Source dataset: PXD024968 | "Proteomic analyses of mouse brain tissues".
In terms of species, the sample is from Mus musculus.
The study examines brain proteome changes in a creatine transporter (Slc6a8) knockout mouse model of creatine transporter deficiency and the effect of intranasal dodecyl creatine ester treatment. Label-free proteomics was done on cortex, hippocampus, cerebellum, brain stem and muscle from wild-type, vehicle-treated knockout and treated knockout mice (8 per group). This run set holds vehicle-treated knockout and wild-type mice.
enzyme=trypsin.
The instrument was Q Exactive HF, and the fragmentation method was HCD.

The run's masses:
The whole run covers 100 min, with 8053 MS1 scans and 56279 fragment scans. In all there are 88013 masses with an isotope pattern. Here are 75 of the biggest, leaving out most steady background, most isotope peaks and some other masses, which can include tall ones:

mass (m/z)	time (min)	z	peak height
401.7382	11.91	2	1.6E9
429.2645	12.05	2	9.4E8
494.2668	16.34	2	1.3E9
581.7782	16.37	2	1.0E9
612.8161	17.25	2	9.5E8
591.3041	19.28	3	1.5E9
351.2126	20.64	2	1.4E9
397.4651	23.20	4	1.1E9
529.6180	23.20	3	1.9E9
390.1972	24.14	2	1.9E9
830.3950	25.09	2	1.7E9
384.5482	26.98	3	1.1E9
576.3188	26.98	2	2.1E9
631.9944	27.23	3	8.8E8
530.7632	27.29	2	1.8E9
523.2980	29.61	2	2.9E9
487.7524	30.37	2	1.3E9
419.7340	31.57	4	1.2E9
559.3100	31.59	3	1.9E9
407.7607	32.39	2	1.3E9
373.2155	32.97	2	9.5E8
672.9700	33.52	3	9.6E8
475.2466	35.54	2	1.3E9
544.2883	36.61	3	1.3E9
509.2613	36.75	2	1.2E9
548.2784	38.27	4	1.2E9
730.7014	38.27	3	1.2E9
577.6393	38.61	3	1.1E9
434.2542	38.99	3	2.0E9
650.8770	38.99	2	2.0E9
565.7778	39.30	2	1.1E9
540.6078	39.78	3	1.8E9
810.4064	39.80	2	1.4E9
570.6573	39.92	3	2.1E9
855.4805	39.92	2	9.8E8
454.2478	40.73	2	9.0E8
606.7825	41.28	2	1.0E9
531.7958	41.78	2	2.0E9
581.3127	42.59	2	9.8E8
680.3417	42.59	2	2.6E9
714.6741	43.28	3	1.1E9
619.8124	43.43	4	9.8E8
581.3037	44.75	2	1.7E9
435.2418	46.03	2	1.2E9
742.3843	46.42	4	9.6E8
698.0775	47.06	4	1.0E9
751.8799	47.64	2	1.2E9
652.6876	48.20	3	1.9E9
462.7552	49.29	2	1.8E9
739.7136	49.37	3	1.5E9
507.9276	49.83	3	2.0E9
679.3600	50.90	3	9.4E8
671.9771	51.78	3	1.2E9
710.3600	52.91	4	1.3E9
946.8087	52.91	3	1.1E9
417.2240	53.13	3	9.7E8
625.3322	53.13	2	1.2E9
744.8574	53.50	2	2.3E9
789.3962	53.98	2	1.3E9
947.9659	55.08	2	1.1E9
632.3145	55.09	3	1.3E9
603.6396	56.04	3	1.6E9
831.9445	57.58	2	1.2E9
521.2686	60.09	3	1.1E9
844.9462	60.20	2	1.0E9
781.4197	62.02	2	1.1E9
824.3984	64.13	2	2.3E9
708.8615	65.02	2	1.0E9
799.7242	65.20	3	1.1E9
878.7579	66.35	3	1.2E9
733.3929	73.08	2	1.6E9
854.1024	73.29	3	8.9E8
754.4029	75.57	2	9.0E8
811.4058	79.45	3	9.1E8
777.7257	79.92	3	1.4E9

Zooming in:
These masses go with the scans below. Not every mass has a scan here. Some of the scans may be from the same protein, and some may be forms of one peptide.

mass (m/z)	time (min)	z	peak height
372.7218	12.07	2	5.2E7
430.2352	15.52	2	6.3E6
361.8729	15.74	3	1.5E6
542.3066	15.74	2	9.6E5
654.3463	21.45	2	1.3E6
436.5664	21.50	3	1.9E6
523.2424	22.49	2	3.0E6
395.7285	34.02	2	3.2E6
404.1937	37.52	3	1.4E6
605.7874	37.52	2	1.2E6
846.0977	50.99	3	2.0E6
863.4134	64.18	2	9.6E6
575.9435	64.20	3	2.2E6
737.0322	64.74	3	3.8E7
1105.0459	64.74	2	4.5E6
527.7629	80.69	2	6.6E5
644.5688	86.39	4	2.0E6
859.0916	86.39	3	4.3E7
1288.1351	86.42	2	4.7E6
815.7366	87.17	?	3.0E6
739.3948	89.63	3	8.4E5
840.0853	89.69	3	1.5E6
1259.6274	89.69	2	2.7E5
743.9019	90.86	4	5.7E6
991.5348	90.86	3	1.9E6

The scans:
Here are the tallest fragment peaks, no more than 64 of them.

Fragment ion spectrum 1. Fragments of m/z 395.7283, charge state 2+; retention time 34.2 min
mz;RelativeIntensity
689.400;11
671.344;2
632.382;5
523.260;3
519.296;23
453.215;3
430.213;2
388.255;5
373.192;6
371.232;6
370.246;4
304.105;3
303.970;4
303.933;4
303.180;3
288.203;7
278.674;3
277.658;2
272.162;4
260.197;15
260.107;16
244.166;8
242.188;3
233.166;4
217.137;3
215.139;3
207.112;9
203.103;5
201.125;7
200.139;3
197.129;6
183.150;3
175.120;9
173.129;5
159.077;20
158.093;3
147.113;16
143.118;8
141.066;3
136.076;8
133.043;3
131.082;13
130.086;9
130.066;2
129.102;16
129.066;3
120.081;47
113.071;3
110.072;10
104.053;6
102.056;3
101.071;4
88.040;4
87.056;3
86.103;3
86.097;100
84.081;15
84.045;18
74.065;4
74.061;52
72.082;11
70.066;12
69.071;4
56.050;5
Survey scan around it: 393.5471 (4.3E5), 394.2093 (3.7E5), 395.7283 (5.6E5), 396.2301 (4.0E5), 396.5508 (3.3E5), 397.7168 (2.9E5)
Ranking:
#1 TGIMQLK (prob. 99%)
Protein: Phosphorylase b kinase regulatory subunit alpha, skeletal muscle isoform (Phka1, P18826)
Annotation: 74.061 [a(1)], 84.045 [imm(Q-NH3)], 84.081 [imm(K-NH3)], 86.097 [imm(L/I)], 101.071 [imm(Q)], 104.053 [imm(M)], 129.102 [y(1)-H2O], 130.086 [y(1)-NH3], 131.082 [a(2)], 141.066 [b(2)-H2O], 147.113 [y(1)], 159.077 [b(2)], 242.188 [y(2)-H2O], 244.166 [a(3)], 260.107 [int(MQ)], 260.197 [y(2)], 272.162 [b(3)], 370.246 [y(3)-H2O], 371.232 [y(3)-NH3], 373.192 [int(IMQ)], 388.255 [y(3)], 430.213 [int(GIMQ)], 519.296 [y(4)], 632.382 [y(5)], 689.400 [y(6)]

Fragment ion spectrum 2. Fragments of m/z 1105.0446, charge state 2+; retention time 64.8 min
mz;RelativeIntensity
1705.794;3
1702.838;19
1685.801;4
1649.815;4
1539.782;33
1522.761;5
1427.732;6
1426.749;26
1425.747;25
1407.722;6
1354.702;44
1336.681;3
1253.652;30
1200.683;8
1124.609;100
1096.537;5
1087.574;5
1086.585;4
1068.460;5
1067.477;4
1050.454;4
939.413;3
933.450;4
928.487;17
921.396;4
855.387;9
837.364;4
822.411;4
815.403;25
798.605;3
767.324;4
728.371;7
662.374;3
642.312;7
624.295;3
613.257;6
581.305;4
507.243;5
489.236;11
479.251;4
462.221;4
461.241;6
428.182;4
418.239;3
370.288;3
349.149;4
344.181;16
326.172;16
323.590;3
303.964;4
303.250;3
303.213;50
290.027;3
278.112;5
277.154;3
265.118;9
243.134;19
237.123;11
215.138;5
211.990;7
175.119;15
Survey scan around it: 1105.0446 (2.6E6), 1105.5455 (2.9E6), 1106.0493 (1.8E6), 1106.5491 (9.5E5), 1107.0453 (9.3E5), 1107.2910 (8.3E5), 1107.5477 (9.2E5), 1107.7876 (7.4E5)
Ranking:
#1 LETYYNATEPVISFYDKR (prob. 99%)
Protein: Adenylate kinase isoenzyme 1 (Ak1, Q9R0Y5)
Annotation: 175.119 [y(1)], 215.138 [a(2)], 237.123 [int(TY-CO)], 243.134 [b(2)], 265.118 [int(TY)], 278.112 [int(YN)], 303.213 [y(2)], 326.172 [b(3)-H2O], 344.181 [b(3)], 349.149 [int(YNA)], 418.239 [y(3)], 428.182 [int(TYY)], 479.251 [a(4)], 489.236 [b(4)-H2O], 507.243 [b(4)], 581.305 [y(4)], 728.371 [y(5)], 767.324 [b(6)-NH3], 815.403 [y(6)], 855.387 [b(7)], 928.487 [y(7)], 933.450 [y(15) 2+], 939.413 [b(8)-NH3], 1068.460 [b(9)-NH3], 1096.537 [precursor-NH3 2+], 1124.609 [y(9)], 1253.652 [y(10)], 1336.681 [y(11)-H2O], 1354.702 [y(11)], 1407.722 [y(12)-H2O], 1425.747 [y(12)], 1426.749 [y(12) isotope], 1522.761 [y(13)-NH3], 1539.782 [y(13)], 1685.801 [y(14)-NH3], 1702.838 [y(14)]

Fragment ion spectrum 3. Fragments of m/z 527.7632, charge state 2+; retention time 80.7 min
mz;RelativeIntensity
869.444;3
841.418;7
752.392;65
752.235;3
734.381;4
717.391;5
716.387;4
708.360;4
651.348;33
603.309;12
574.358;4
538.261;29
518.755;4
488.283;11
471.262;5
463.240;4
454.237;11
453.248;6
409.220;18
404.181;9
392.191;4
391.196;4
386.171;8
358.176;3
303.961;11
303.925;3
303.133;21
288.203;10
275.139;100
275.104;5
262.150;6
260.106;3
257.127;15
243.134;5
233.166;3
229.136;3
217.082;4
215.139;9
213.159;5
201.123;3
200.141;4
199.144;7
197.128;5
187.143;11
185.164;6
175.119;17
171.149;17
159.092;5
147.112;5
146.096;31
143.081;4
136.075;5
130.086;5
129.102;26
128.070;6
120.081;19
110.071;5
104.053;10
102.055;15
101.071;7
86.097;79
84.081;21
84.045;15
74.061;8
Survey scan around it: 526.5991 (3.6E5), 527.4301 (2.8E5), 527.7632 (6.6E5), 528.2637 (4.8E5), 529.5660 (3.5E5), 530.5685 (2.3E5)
Ranking: not identified

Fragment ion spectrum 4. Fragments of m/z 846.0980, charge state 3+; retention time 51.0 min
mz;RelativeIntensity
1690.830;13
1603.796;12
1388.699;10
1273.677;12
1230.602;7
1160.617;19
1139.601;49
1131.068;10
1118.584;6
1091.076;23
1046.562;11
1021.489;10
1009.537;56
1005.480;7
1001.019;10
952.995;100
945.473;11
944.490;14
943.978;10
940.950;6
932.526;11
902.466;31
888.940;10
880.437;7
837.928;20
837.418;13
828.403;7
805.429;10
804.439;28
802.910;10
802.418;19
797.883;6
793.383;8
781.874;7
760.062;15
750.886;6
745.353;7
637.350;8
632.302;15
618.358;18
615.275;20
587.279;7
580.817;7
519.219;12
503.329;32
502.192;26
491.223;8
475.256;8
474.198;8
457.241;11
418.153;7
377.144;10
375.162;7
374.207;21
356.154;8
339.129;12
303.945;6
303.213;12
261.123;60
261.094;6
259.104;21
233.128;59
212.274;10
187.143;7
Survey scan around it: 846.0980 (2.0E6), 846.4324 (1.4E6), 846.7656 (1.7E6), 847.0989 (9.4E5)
Ranking:
#1 SGNPYITLSSQDINNKWDTVRK (prob. 99%)
Protein: Alpha-actinin-3 (Actn3, O88990)
Annotation: 233.128 [int(PY-CO)], 259.104 [b(3)], 261.123 [int(PY)], 303.213 [y(2)], 339.129 [b(4)-NH3], 356.154 [b(4)], 374.207 [int(PYI)], 475.256 [int(PYIT)], 491.223 [a(5)], 502.192 [b(5)-NH3], 503.329 [y(4)], 519.219 [b(5)], 580.817 [y(9) 2+], 615.275 [b(6)-NH3], 618.358 [y(5)], 632.302 [b(6)], 637.350 [y(10) 2+], 760.062 [y(19) 3+], 802.418 [y(13) 2+], 804.439 [y(6)], 837.418 [y(14)-NH3 2+], 902.466 [y(15) 2+], 932.526 [y(7)], 943.978 [y(16)-H2O 2+], 944.490 [y(16)-NH3 2+], 952.995 [y(16) 2+], 1001.019 [y(17)-NH3 2+], 1009.537 [y(17) 2+], 1046.562 [y(8)], 1091.076 [y(18) 2+], 1131.068 [y(19)-NH3 2+], 1139.601 [y(19) 2+], 1160.617 [y(9)], 1273.677 [y(10)], 1603.796 [y(13)], 1690.830 [y(14)]

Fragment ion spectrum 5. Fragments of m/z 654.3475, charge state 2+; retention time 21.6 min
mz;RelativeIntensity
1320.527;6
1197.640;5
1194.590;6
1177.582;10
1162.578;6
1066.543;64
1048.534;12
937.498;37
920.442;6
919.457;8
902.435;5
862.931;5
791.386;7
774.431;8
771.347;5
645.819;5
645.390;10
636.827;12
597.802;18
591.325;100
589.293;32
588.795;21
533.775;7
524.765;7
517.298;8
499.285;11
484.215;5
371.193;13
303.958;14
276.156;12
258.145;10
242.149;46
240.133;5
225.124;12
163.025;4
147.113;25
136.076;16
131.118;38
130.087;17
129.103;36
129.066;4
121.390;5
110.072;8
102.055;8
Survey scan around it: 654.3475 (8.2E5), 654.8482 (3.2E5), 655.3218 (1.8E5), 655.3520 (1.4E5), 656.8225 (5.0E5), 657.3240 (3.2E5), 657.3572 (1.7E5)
Ranking:
#1 IQEYEKQLEK (prob. 99%)
Protein: ATP synthase peripheral stalk subunit d, mitochondrial (Atp5pd, Q9DCX2)
Annotation: 102.055 [imm(E)], 129.103 [y(1)-H2O], 130.087 [y(1)-NH3], 136.076 [imm(Y)], 147.113 [y(1)], 225.124 [b(2)-NH3], 242.149 [b(2)], 258.145 [y(2)-H2O], 276.156 [y(2)], 371.193 [b(3)], 499.285 [y(4)-H2O], 517.298 [y(4)], 524.765 [y(8)-H2O 2+], 533.775 [y(8) 2+], 588.795 [y(9)-H2O 2+], 589.293 [y(9)-NH3 2+], 597.802 [y(9) 2+], 645.390 [y(5)], 774.431 [y(6)], 791.386 [b(6)], 902.435 [b(7)-NH3], 919.457 [b(7)], 937.498 [y(7)], 1048.534 [y(8)-H2O], 1066.543 [y(8)], 1177.582 [y(9)-NH3], 1194.590 [y(9)]

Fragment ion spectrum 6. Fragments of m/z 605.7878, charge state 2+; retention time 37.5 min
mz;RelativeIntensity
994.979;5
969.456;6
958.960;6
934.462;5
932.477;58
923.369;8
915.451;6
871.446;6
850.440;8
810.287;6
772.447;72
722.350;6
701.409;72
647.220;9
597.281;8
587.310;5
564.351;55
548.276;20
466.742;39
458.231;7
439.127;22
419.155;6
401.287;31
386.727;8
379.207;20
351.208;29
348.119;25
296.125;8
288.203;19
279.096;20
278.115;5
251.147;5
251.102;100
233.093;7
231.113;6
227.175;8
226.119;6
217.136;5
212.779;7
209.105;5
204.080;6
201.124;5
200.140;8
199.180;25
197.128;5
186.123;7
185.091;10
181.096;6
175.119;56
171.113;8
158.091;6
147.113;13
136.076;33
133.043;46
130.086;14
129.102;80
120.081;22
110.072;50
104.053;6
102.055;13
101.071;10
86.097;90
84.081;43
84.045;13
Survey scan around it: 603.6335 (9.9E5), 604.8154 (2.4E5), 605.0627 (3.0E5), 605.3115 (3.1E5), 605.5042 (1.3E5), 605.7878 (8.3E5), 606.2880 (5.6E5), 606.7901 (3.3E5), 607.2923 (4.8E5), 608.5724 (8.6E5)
Ranking:
#1 DYC[Carbamidomethyl]AHYLIR (prob. 99%)
Protein: NADH dehydrogenase [ubiquinone] 1 beta subcomplex subunit 7 (Ndufb7, Q9CR61)
Annotation: 86.097 [imm(L/I)], 110.072 [imm(H)], 133.043 [imm(C(cam))], 136.076 [imm(Y)], 158.091 [y(1)-NH3], 175.119 [y(1)], 199.180 [int(LI-CO)], 209.105 [int(AH)], 227.175 [int(LI)], 251.102 [a(2)], 279.096 [b(2)], 288.203 [y(2)], 351.208 [y(5) 2+], 386.727 [y(6) 2+], 401.287 [y(3)], 439.127 [b(3)], 458.231 [y(7)-NH3 2+], 466.742 [y(7) 2+], 548.276 [y(8) 2+], 564.351 [y(4)], 647.220 [b(5)], 701.409 [y(5)], 772.447 [y(6)], 810.287 [b(6)], 915.451 [y(7)-NH3], 923.369 [b(7)], 932.477 [y(7)]

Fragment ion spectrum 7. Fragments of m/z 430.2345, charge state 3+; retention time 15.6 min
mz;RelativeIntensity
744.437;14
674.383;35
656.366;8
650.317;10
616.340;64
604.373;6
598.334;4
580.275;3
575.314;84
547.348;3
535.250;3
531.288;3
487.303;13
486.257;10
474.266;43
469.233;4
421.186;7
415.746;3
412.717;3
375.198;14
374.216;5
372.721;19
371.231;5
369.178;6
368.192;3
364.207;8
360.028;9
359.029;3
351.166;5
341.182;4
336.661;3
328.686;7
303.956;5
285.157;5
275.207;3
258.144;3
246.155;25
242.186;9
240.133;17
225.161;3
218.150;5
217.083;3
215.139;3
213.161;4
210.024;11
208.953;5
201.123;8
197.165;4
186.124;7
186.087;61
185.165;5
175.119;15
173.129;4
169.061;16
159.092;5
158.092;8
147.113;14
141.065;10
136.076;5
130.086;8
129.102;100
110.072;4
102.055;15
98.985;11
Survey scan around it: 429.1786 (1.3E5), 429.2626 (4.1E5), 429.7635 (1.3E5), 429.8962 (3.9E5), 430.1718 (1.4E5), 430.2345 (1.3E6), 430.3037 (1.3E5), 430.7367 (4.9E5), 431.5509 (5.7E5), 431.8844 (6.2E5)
Ranking:
#1 KELRELQDEK selected as M+1 (prob. 20%)
#2 TVGIDPSPFTVR (prob. 15%)
Different peptides fit this precursor.
Protein: RUN and FYVE domain-containing protein 1 (Rufy1, Q8BIJ7), if the peptide is right
Annotation, assuming the first: 102.055 [imm(E)], 129.102 [y(1)-H2O], 130.086 [y(1)-NH3], 147.113 [y(1)], 240.133 [b(2)-H2O], 258.144 [b(2)], 328.686 [b(5) 2+], 371.231 [b(3)], 656.366 [b(5)]

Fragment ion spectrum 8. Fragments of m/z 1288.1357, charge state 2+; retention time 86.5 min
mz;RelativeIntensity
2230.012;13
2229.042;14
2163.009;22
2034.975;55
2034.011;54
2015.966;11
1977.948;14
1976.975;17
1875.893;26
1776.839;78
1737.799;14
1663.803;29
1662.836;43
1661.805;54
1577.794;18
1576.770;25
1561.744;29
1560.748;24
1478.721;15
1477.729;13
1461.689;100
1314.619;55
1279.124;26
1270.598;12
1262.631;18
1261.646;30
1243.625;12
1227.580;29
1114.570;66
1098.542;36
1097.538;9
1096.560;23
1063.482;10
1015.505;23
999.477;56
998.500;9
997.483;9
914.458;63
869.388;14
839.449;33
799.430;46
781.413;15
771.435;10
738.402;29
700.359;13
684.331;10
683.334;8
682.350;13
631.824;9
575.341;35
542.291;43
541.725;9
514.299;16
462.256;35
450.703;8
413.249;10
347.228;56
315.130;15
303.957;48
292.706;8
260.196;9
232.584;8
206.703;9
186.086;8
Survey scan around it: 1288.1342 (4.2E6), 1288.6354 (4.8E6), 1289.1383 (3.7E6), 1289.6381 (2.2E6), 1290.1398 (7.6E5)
Ranking:
#1 KVNAEGTVDTVFSEVC[Carbamidomethyl]TYLDSLK (prob. 99%)
Protein: Adenylate kinase isoenzyme 1 (Ak1, Q9R0Y5)
Annotation: 186.086 [int(NA)], 260.196 [y(2)], 315.130 [int(NAE)], 347.228 [y(3)], 413.249 [b(4)], 462.256 [y(4)], 514.299 [a(5)], 542.291 [b(5)], 575.341 [y(5)], 682.350 [b(7)-H2O], 683.334 [b(7)-NH3], 700.359 [b(7)], 738.402 [y(6)], 771.435 [a(8)], 781.413 [b(8)-H2O], 799.430 [b(8)], 839.449 [y(7)], 914.458 [b(9)], 997.483 [b(10)-H2O], 999.477 [y(8)], 1015.505 [b(10)], 1096.560 [b(11)-H2O], 1097.538 [b(11)-NH3], 1098.542 [y(9)], 1114.570 [b(11)], 1227.580 [y(10)], 1243.625 [b(12)-H2O], 1261.646 [b(12)], 1279.124 [precursor-H2O 2+], 1314.619 [y(11)], 1461.689 [y(12)], 1477.729 [b(14)], 1478.721 [b(14) isotope], 1560.748 [y(13)], 1561.744 [y(13) isotope], 1576.770 [b(15)], 1661.805 [y(14)], 1776.839 [y(15)], 1875.893 [y(16)], 1976.975 [y(17)], 2015.966 [y(18)-H2O], 2163.009 [y(19)], 2229.042 [b(20)]

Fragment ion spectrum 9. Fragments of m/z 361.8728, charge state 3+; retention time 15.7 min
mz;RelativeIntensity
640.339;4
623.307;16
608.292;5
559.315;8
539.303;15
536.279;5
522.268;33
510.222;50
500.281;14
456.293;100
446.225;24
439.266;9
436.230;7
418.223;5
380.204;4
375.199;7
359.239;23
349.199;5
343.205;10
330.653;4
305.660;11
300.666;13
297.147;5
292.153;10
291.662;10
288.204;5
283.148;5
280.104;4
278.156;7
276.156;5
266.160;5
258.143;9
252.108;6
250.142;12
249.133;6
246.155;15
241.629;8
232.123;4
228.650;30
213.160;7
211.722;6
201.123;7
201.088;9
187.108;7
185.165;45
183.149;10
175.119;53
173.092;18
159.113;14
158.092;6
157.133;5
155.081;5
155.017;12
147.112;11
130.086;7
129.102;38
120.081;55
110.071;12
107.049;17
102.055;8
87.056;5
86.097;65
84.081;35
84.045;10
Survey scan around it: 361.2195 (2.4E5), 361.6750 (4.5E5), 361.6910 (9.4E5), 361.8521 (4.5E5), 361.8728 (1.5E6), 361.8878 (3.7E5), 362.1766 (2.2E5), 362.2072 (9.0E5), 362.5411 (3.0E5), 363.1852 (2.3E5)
Ranking:
#1 KHNFTPLAR (prob. 99%)
Protein: 3-ketoacyl-CoA thiolase, mitochondrial (Acaa2, Q8BWT1)
Annotation: 84.081 [imm(K-NH3)], 86.097 [imm(L/I)], 87.056 [imm(N)], 110.071 [imm(H)], 120.081 [imm(F)], 158.092 [y(1)-NH3], 175.119 [y(1)], 228.650 [y(4) 2+], 246.155 [y(2)], 249.133 [b(2)-NH3], 266.160 [b(2)], 305.660 [b(5)-H2O 2+], 359.239 [y(3)], 380.204 [b(3)], 439.266 [y(4)-NH3], 456.293 [y(4)]

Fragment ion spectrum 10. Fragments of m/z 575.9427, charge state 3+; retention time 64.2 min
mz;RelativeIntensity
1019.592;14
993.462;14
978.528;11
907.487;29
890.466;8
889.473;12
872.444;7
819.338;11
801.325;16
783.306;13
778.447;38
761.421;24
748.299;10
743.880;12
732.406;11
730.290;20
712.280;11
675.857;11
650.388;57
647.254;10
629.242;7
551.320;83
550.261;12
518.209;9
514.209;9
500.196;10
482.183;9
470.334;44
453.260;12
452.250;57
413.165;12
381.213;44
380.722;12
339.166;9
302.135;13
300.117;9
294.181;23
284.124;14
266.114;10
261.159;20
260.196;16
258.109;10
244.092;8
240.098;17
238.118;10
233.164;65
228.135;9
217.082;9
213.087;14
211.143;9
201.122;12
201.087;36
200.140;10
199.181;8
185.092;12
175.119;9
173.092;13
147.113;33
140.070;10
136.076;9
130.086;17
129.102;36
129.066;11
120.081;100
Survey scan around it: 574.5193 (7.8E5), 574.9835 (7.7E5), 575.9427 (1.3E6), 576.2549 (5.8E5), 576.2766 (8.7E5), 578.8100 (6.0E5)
Ranking:
#1 ETAETDTAEQVVASFK (prob. 99%)
Protein: Alpha-actinin-3 (Actn3, O88990)
Annotation: 120.081 [imm(F)], 129.102 [y(1)-H2O], 130.086 [y(1)-NH3], 147.113 [y(1)], 173.092 [int(TA)], 200.140 [int(QV-CO)], 201.087 [int(AE)], 213.087 [b(2)-H2O], 217.082 [int(TD)], 228.135 [int(QV)], 240.098 [int(EQ-H2O)], 258.109 [int(EQ)], 284.124 [b(3)-H2O], 294.181 [y(2)], 302.135 [b(3)], 380.722 [y(7)-H2O 2+], 381.213 [y(3)], 413.165 [b(4)-H2O], 452.250 [y(4)], 551.320 [y(5)], 629.242 [b(6)-H2O], 647.254 [b(6)], 650.388 [y(6)], 730.290 [b(7)-H2O], 748.299 [b(7)], 761.421 [y(7)-NH3], 778.447 [y(7)], 801.325 [b(8)-H2O], 819.338 [b(8)], 889.473 [y(8)-H2O], 890.466 [y(8)-NH3], 907.487 [y(8)], 978.528 [y(9)]

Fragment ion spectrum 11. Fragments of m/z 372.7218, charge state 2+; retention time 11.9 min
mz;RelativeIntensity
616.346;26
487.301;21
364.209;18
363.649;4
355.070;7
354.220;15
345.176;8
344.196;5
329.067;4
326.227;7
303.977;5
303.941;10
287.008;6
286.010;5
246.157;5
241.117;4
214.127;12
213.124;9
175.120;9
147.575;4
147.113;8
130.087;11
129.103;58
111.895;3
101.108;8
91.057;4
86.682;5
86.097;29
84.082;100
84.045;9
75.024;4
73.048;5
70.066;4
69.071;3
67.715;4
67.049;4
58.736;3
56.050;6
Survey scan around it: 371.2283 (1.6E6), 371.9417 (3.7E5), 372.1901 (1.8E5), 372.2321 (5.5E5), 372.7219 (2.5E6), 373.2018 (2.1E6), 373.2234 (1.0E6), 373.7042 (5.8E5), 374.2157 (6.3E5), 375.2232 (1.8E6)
Ranking:
#1 KELGAAR (prob. 65%)
#2 KEAGALR (prob. 5%)
Different peptides fit this precursor.
Protein: Nuclear cap-binding protein subunit 3 (Ncbp3, Q8BZR9), if the peptide is right
Annotation, assuming the first: 84.045 [imm(E-H2O)], 84.082 [imm(K-NH3)], 86.097 [imm(L/I)], 101.108 [a(1)], 175.120 [y(1)], 241.117 [b(2)-NH3], 246.157 [y(2)], 364.209 [precursor-NH3 2+], 487.301 [y(5)], 616.346 [y(6)]

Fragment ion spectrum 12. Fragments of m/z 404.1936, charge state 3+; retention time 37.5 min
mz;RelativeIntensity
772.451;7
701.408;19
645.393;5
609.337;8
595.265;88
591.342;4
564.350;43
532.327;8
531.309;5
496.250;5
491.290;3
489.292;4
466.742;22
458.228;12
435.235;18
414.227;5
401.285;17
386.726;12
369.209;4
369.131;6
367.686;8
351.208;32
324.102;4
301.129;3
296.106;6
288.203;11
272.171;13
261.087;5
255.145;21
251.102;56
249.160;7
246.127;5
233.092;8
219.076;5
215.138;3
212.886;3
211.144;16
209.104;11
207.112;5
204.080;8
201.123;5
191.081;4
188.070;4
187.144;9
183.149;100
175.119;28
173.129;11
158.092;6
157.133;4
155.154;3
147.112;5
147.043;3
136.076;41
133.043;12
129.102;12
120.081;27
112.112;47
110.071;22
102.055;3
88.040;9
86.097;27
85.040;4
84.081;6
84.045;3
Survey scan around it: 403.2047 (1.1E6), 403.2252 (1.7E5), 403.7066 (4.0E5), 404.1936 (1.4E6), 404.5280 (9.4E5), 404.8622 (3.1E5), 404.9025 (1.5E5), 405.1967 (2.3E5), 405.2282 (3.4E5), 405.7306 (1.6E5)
The same neutral mass as scan 6, at another charge and at about the same time. Shared peaks include that scan's y(2), y(3), y(4), y(5), y(5) 2+, y(6), y(6) 2+ and y(7) 2+.
Ranking:
#1 DYC[Carbamidomethyl]AHYLIR (prob. 99%)
Protein: NADH dehydrogenase [ubiquinone] 1 beta subcomplex subunit 7 (Ndufb7, Q9CR61)
Annotation: 86.097 [imm(L/I)], 88.040 [a(1)], 110.071 [imm(H)], 133.043 [imm(C(cam))], 136.076 [imm(Y)], 158.092 [y(1)-NH3], 175.119 [y(1)], 251.102 [a(2)], 261.087 [b(2)-H2O], 288.203 [y(2)], 351.208 [y(5) 2+], 369.131 [int(C[Carbamidomethyl]AH)], 386.726 [y(6) 2+], 401.285 [y(3)], 458.228 [y(7)-NH3 2+], 466.742 [y(7) 2+], 564.350 [y(4)], 701.408 [y(5)], 772.451 [y(6)]

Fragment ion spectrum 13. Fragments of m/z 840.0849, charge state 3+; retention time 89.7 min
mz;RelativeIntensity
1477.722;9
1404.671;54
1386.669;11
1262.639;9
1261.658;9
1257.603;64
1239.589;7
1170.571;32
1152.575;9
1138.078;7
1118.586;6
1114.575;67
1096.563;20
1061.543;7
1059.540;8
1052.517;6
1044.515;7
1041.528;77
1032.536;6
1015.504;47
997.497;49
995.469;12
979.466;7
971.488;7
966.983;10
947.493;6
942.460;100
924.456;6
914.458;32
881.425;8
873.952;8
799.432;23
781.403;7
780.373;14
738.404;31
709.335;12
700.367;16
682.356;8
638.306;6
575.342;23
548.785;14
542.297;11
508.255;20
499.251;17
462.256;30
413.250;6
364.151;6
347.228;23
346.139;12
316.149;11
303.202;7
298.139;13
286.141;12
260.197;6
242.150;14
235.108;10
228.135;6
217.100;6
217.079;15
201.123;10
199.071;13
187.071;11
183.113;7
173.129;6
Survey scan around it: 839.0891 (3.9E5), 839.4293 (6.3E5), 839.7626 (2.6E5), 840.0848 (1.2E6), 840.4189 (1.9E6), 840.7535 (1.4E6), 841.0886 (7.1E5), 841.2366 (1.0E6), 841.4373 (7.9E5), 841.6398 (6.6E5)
Relative to scan 8, the neutral mass is about 57.02 Da lighter. The peaks in common include scan 8's b(10), b(11), b(14), y(2), y(3), y(4), y(5) and y(6). Shifted by that mass: that scan's y(8) to 942.460, y(9) to 1041.528, y(10) to 1170.571, y(11) to 1257.603, y(12) to 1404.671.
Ranking:
#1 KVNAEGTVDTVFSEVCTYLDSLK (prob. 99%)
Protein: Adenylate kinase isoenzyme 1 (Ak1, Q9R0Y5)
Annotation: 173.129 [int(TV-CO)], 183.113 [int(TV-H2O)], 187.071 [int(EG)], 201.123 [int(TV)], 235.108 [int(FS)], 260.197 [y(2)], 298.139 [int(TVD-H2O)], 316.149 [int(TVD)], 346.139 [int(FSE-H2O)], 347.228 [y(3)], 364.151 [int(FSE)], 413.250 [b(4)], 462.256 [y(4)], 499.251 [b(10)-H2O 2+], 508.255 [b(10) 2+], 542.297 [b(5)], 548.785 [b(11)-H2O 2+], 575.342 [y(5)], 682.356 [b(7)-H2O], 700.367 [b(7)], 738.404 [y(6)], 799.432 [b(8)], 914.458 [b(9)], 924.456 [y(8)-H2O], 942.460 [y(8)], 997.497 [b(10)-H2O], 1015.504 [b(10)], 1041.528 [y(9)], 1096.563 [b(11)-H2O], 1114.575 [b(11)], 1170.571 [y(10)], 1239.589 [y(11)-H2O], 1257.603 [y(11)], 1386.669 [y(12)-H2O], 1404.671 [y(12)], 1477.722 [b(14)]

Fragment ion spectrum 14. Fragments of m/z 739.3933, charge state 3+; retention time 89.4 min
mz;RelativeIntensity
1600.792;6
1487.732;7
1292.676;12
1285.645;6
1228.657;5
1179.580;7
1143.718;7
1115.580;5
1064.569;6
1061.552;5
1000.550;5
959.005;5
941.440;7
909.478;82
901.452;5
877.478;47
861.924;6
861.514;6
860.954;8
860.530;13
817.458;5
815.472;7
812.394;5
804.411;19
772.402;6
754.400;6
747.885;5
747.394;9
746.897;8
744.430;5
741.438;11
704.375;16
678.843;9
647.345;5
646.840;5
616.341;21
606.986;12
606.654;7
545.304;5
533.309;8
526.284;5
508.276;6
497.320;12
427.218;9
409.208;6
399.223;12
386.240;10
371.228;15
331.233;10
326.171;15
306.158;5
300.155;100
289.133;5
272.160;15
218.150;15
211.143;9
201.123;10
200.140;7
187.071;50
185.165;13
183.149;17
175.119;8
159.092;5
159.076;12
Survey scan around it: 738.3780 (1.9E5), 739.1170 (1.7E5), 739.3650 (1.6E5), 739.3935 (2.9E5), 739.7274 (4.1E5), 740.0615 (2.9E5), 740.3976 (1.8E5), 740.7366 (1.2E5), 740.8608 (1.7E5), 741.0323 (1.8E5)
Ranking:
#1 GELVPLDTVLDM[Oxidation]LRDAMLAK (prob. 95%)
Protein: Adenylate kinase isoenzyme 1 (Ak1, Q9R0Y5)
Annotation: 159.076 [a(2)], 183.149 [int(PL-CO)], 187.071 [b(2)], 200.140 [y(2)-H2O], 201.123 [y(2)-NH3], 211.143 [int(PL)], 218.150 [y(2)], 272.160 [a(3)], 300.155 [b(3)], 326.171 [int(PLD)], 331.233 [y(3)], 371.228 [a(4)], 399.223 [b(4)], 427.218 [int(PLDT)], 526.284 [int(PLDTV)], 533.309 [y(5)], 646.840 [y(11) 2+], 647.345 [y(11) 2+ isotope], 746.897 [y(13) 2+], 747.394 [y(13) 2+ isotope], 804.411 [y(14) 2+], 860.954 [y(15) 2+], 877.478 [y(16)-CH4SO 2+], 909.478 [y(16) 2+], 959.005 [y(17) 2+], 1064.569 [y(9)], 1115.580 [y(10)-CH4SO], 1179.580 [y(10)], 1292.676 [y(11)]

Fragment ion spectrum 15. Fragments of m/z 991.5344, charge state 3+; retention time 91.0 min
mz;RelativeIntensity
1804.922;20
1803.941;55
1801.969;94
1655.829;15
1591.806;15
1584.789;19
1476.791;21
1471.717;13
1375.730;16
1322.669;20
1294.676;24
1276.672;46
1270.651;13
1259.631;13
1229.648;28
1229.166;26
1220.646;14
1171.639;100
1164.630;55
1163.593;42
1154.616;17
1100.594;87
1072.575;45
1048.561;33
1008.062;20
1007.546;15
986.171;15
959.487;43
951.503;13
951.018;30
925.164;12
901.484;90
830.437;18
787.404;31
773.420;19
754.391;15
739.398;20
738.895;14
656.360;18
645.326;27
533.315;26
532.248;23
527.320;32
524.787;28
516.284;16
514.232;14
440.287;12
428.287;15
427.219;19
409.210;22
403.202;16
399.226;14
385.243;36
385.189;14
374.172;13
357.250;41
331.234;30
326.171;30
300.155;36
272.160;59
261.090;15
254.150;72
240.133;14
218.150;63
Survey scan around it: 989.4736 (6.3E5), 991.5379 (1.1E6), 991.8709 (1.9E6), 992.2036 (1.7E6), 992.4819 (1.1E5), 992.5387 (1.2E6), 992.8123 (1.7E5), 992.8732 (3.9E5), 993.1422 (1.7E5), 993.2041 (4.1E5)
Relative to scan 14, this peptide measures about 756.42 Da heavier. Shared peaks include that scan's y(2), y(3) and y(5).
Ranking:
#1 LSAIMEKGELVPLDTVLDMLRDAMLAK (prob. 99%)
Protein: Adenylate kinase isoenzyme 1 (Ak1, Q9R0Y5)
Annotation: 218.150 [y(2)], 254.150 [b(3)-H2O], 261.090 [int(ME)], 272.160 [b(3)], 300.155 [int(GEL)], 326.171 [int(PLD)], 331.234 [y(3)], 357.250 [a(4)], 374.172 [int(IME)], 385.243 [b(4)], 399.226 [int(GELV)], 403.202 [int(SAIM)], 427.219 [int(PLDT)], 516.284 [b(5)], 524.787 [y(9) 2+], 533.315 [y(5)], 645.326 [b(6)], 738.895 [y(13) 2+], 739.398 [y(13) 2+ isotope], 773.420 [b(7)], 787.404 [y(7)-NH3], 830.437 [b(8)], 901.484 [y(16) 2+], 951.018 [y(17) 2+], 959.487 [b(9)], 1007.546 [y(18) 2+], 1048.561 [y(9)], 1072.575 [b(10)], 1100.594 [y(20) 2+], 1154.616 [b(11)-NH3], 1163.593 [y(10)], 1164.630 [y(21) 2+], 1171.639 [b(11)], 1220.646 [b(22) 2+], 1229.166 [y(22) 2+], 1259.631 [y(11)-NH3], 1276.672 [y(11)], 1294.676 [y(23) 2+], 1375.730 [y(12)], 1476.791 [y(13)], 1591.806 [y(14)], 1801.969 [y(16)]

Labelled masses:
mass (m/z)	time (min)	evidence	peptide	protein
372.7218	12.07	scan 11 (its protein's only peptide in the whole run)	KELGAAR (uncertain)	Ncbp3, if the peptide is right (rests on one peptide)
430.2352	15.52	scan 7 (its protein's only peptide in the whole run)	KELRELQDEK selected as M+1 (only a guess)	Rufy1, if the peptide is right (rests on one peptide)
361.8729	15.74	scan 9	KHNFTPLAR	Acaa2
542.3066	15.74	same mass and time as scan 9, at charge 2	KHNFTPLAR	Acaa2
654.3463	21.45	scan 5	IQEYEKQLEK	Atp5pd
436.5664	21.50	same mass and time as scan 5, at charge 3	IQEYEKQLEK	Atp5pd
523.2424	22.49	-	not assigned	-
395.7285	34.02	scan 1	TGIMQLK	Phka1
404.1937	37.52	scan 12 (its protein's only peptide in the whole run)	DYC[Carbamidomethyl]AHYLIR	Ndufb7 (rests on one peptide)
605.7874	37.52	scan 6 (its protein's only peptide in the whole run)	DYC[Carbamidomethyl]AHYLIR	Ndufb7 (rests on one peptide)
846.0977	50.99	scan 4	SGNPYITLSSQDINNKWDTVRK	Actn3
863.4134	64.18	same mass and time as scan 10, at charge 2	ETAETDTAEQVVASFK	Actn3
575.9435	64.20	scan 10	ETAETDTAEQVVASFK	Actn3
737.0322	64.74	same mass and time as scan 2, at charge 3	LETYYNATEPVISFYDKR	Ak1
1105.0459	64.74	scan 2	LETYYNATEPVISFYDKR	Ak1
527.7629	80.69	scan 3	not assigned	-
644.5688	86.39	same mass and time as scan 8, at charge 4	KVNAEGTVDTVFSEVC[Carbamidomethyl]TYLDSLK	Ak1
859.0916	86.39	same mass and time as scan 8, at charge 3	KVNAEGTVDTVFSEVC[Carbamidomethyl]TYLDSLK	Ak1
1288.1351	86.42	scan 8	KVNAEGTVDTVFSEVC[Carbamidomethyl]TYLDSLK	Ak1
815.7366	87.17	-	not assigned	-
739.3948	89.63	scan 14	GELVPLDTVLDM[Oxidation]LRDAMLAK	Ak1
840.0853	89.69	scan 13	KVNAEGTVDTVFSEVCTYLDSLK	Ak1
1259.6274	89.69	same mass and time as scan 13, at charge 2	KVNAEGTVDTVFSEVCTYLDSLK	Ak1
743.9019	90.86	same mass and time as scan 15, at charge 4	LSAIMEKGELVPLDTVLDMLRDAMLAK	Ak1
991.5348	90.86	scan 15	LSAIMEKGELVPLDTVLDMLRDAMLAK	Ak1

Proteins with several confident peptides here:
- Scans 2, 8, 13, 14 and 15: 4 peptides of Adenylate kinase isoenzyme 1 (Ak1, Q9R0Y5). These scans cover residues 57-83, 150-167 and 172-194 of its 194 residues.
- Scans 4 and 10: 2 peptides of Alpha-actinin-3 (Actn3, O88990). These scans cover residues 601-622 and 827-842 of its 900 residues.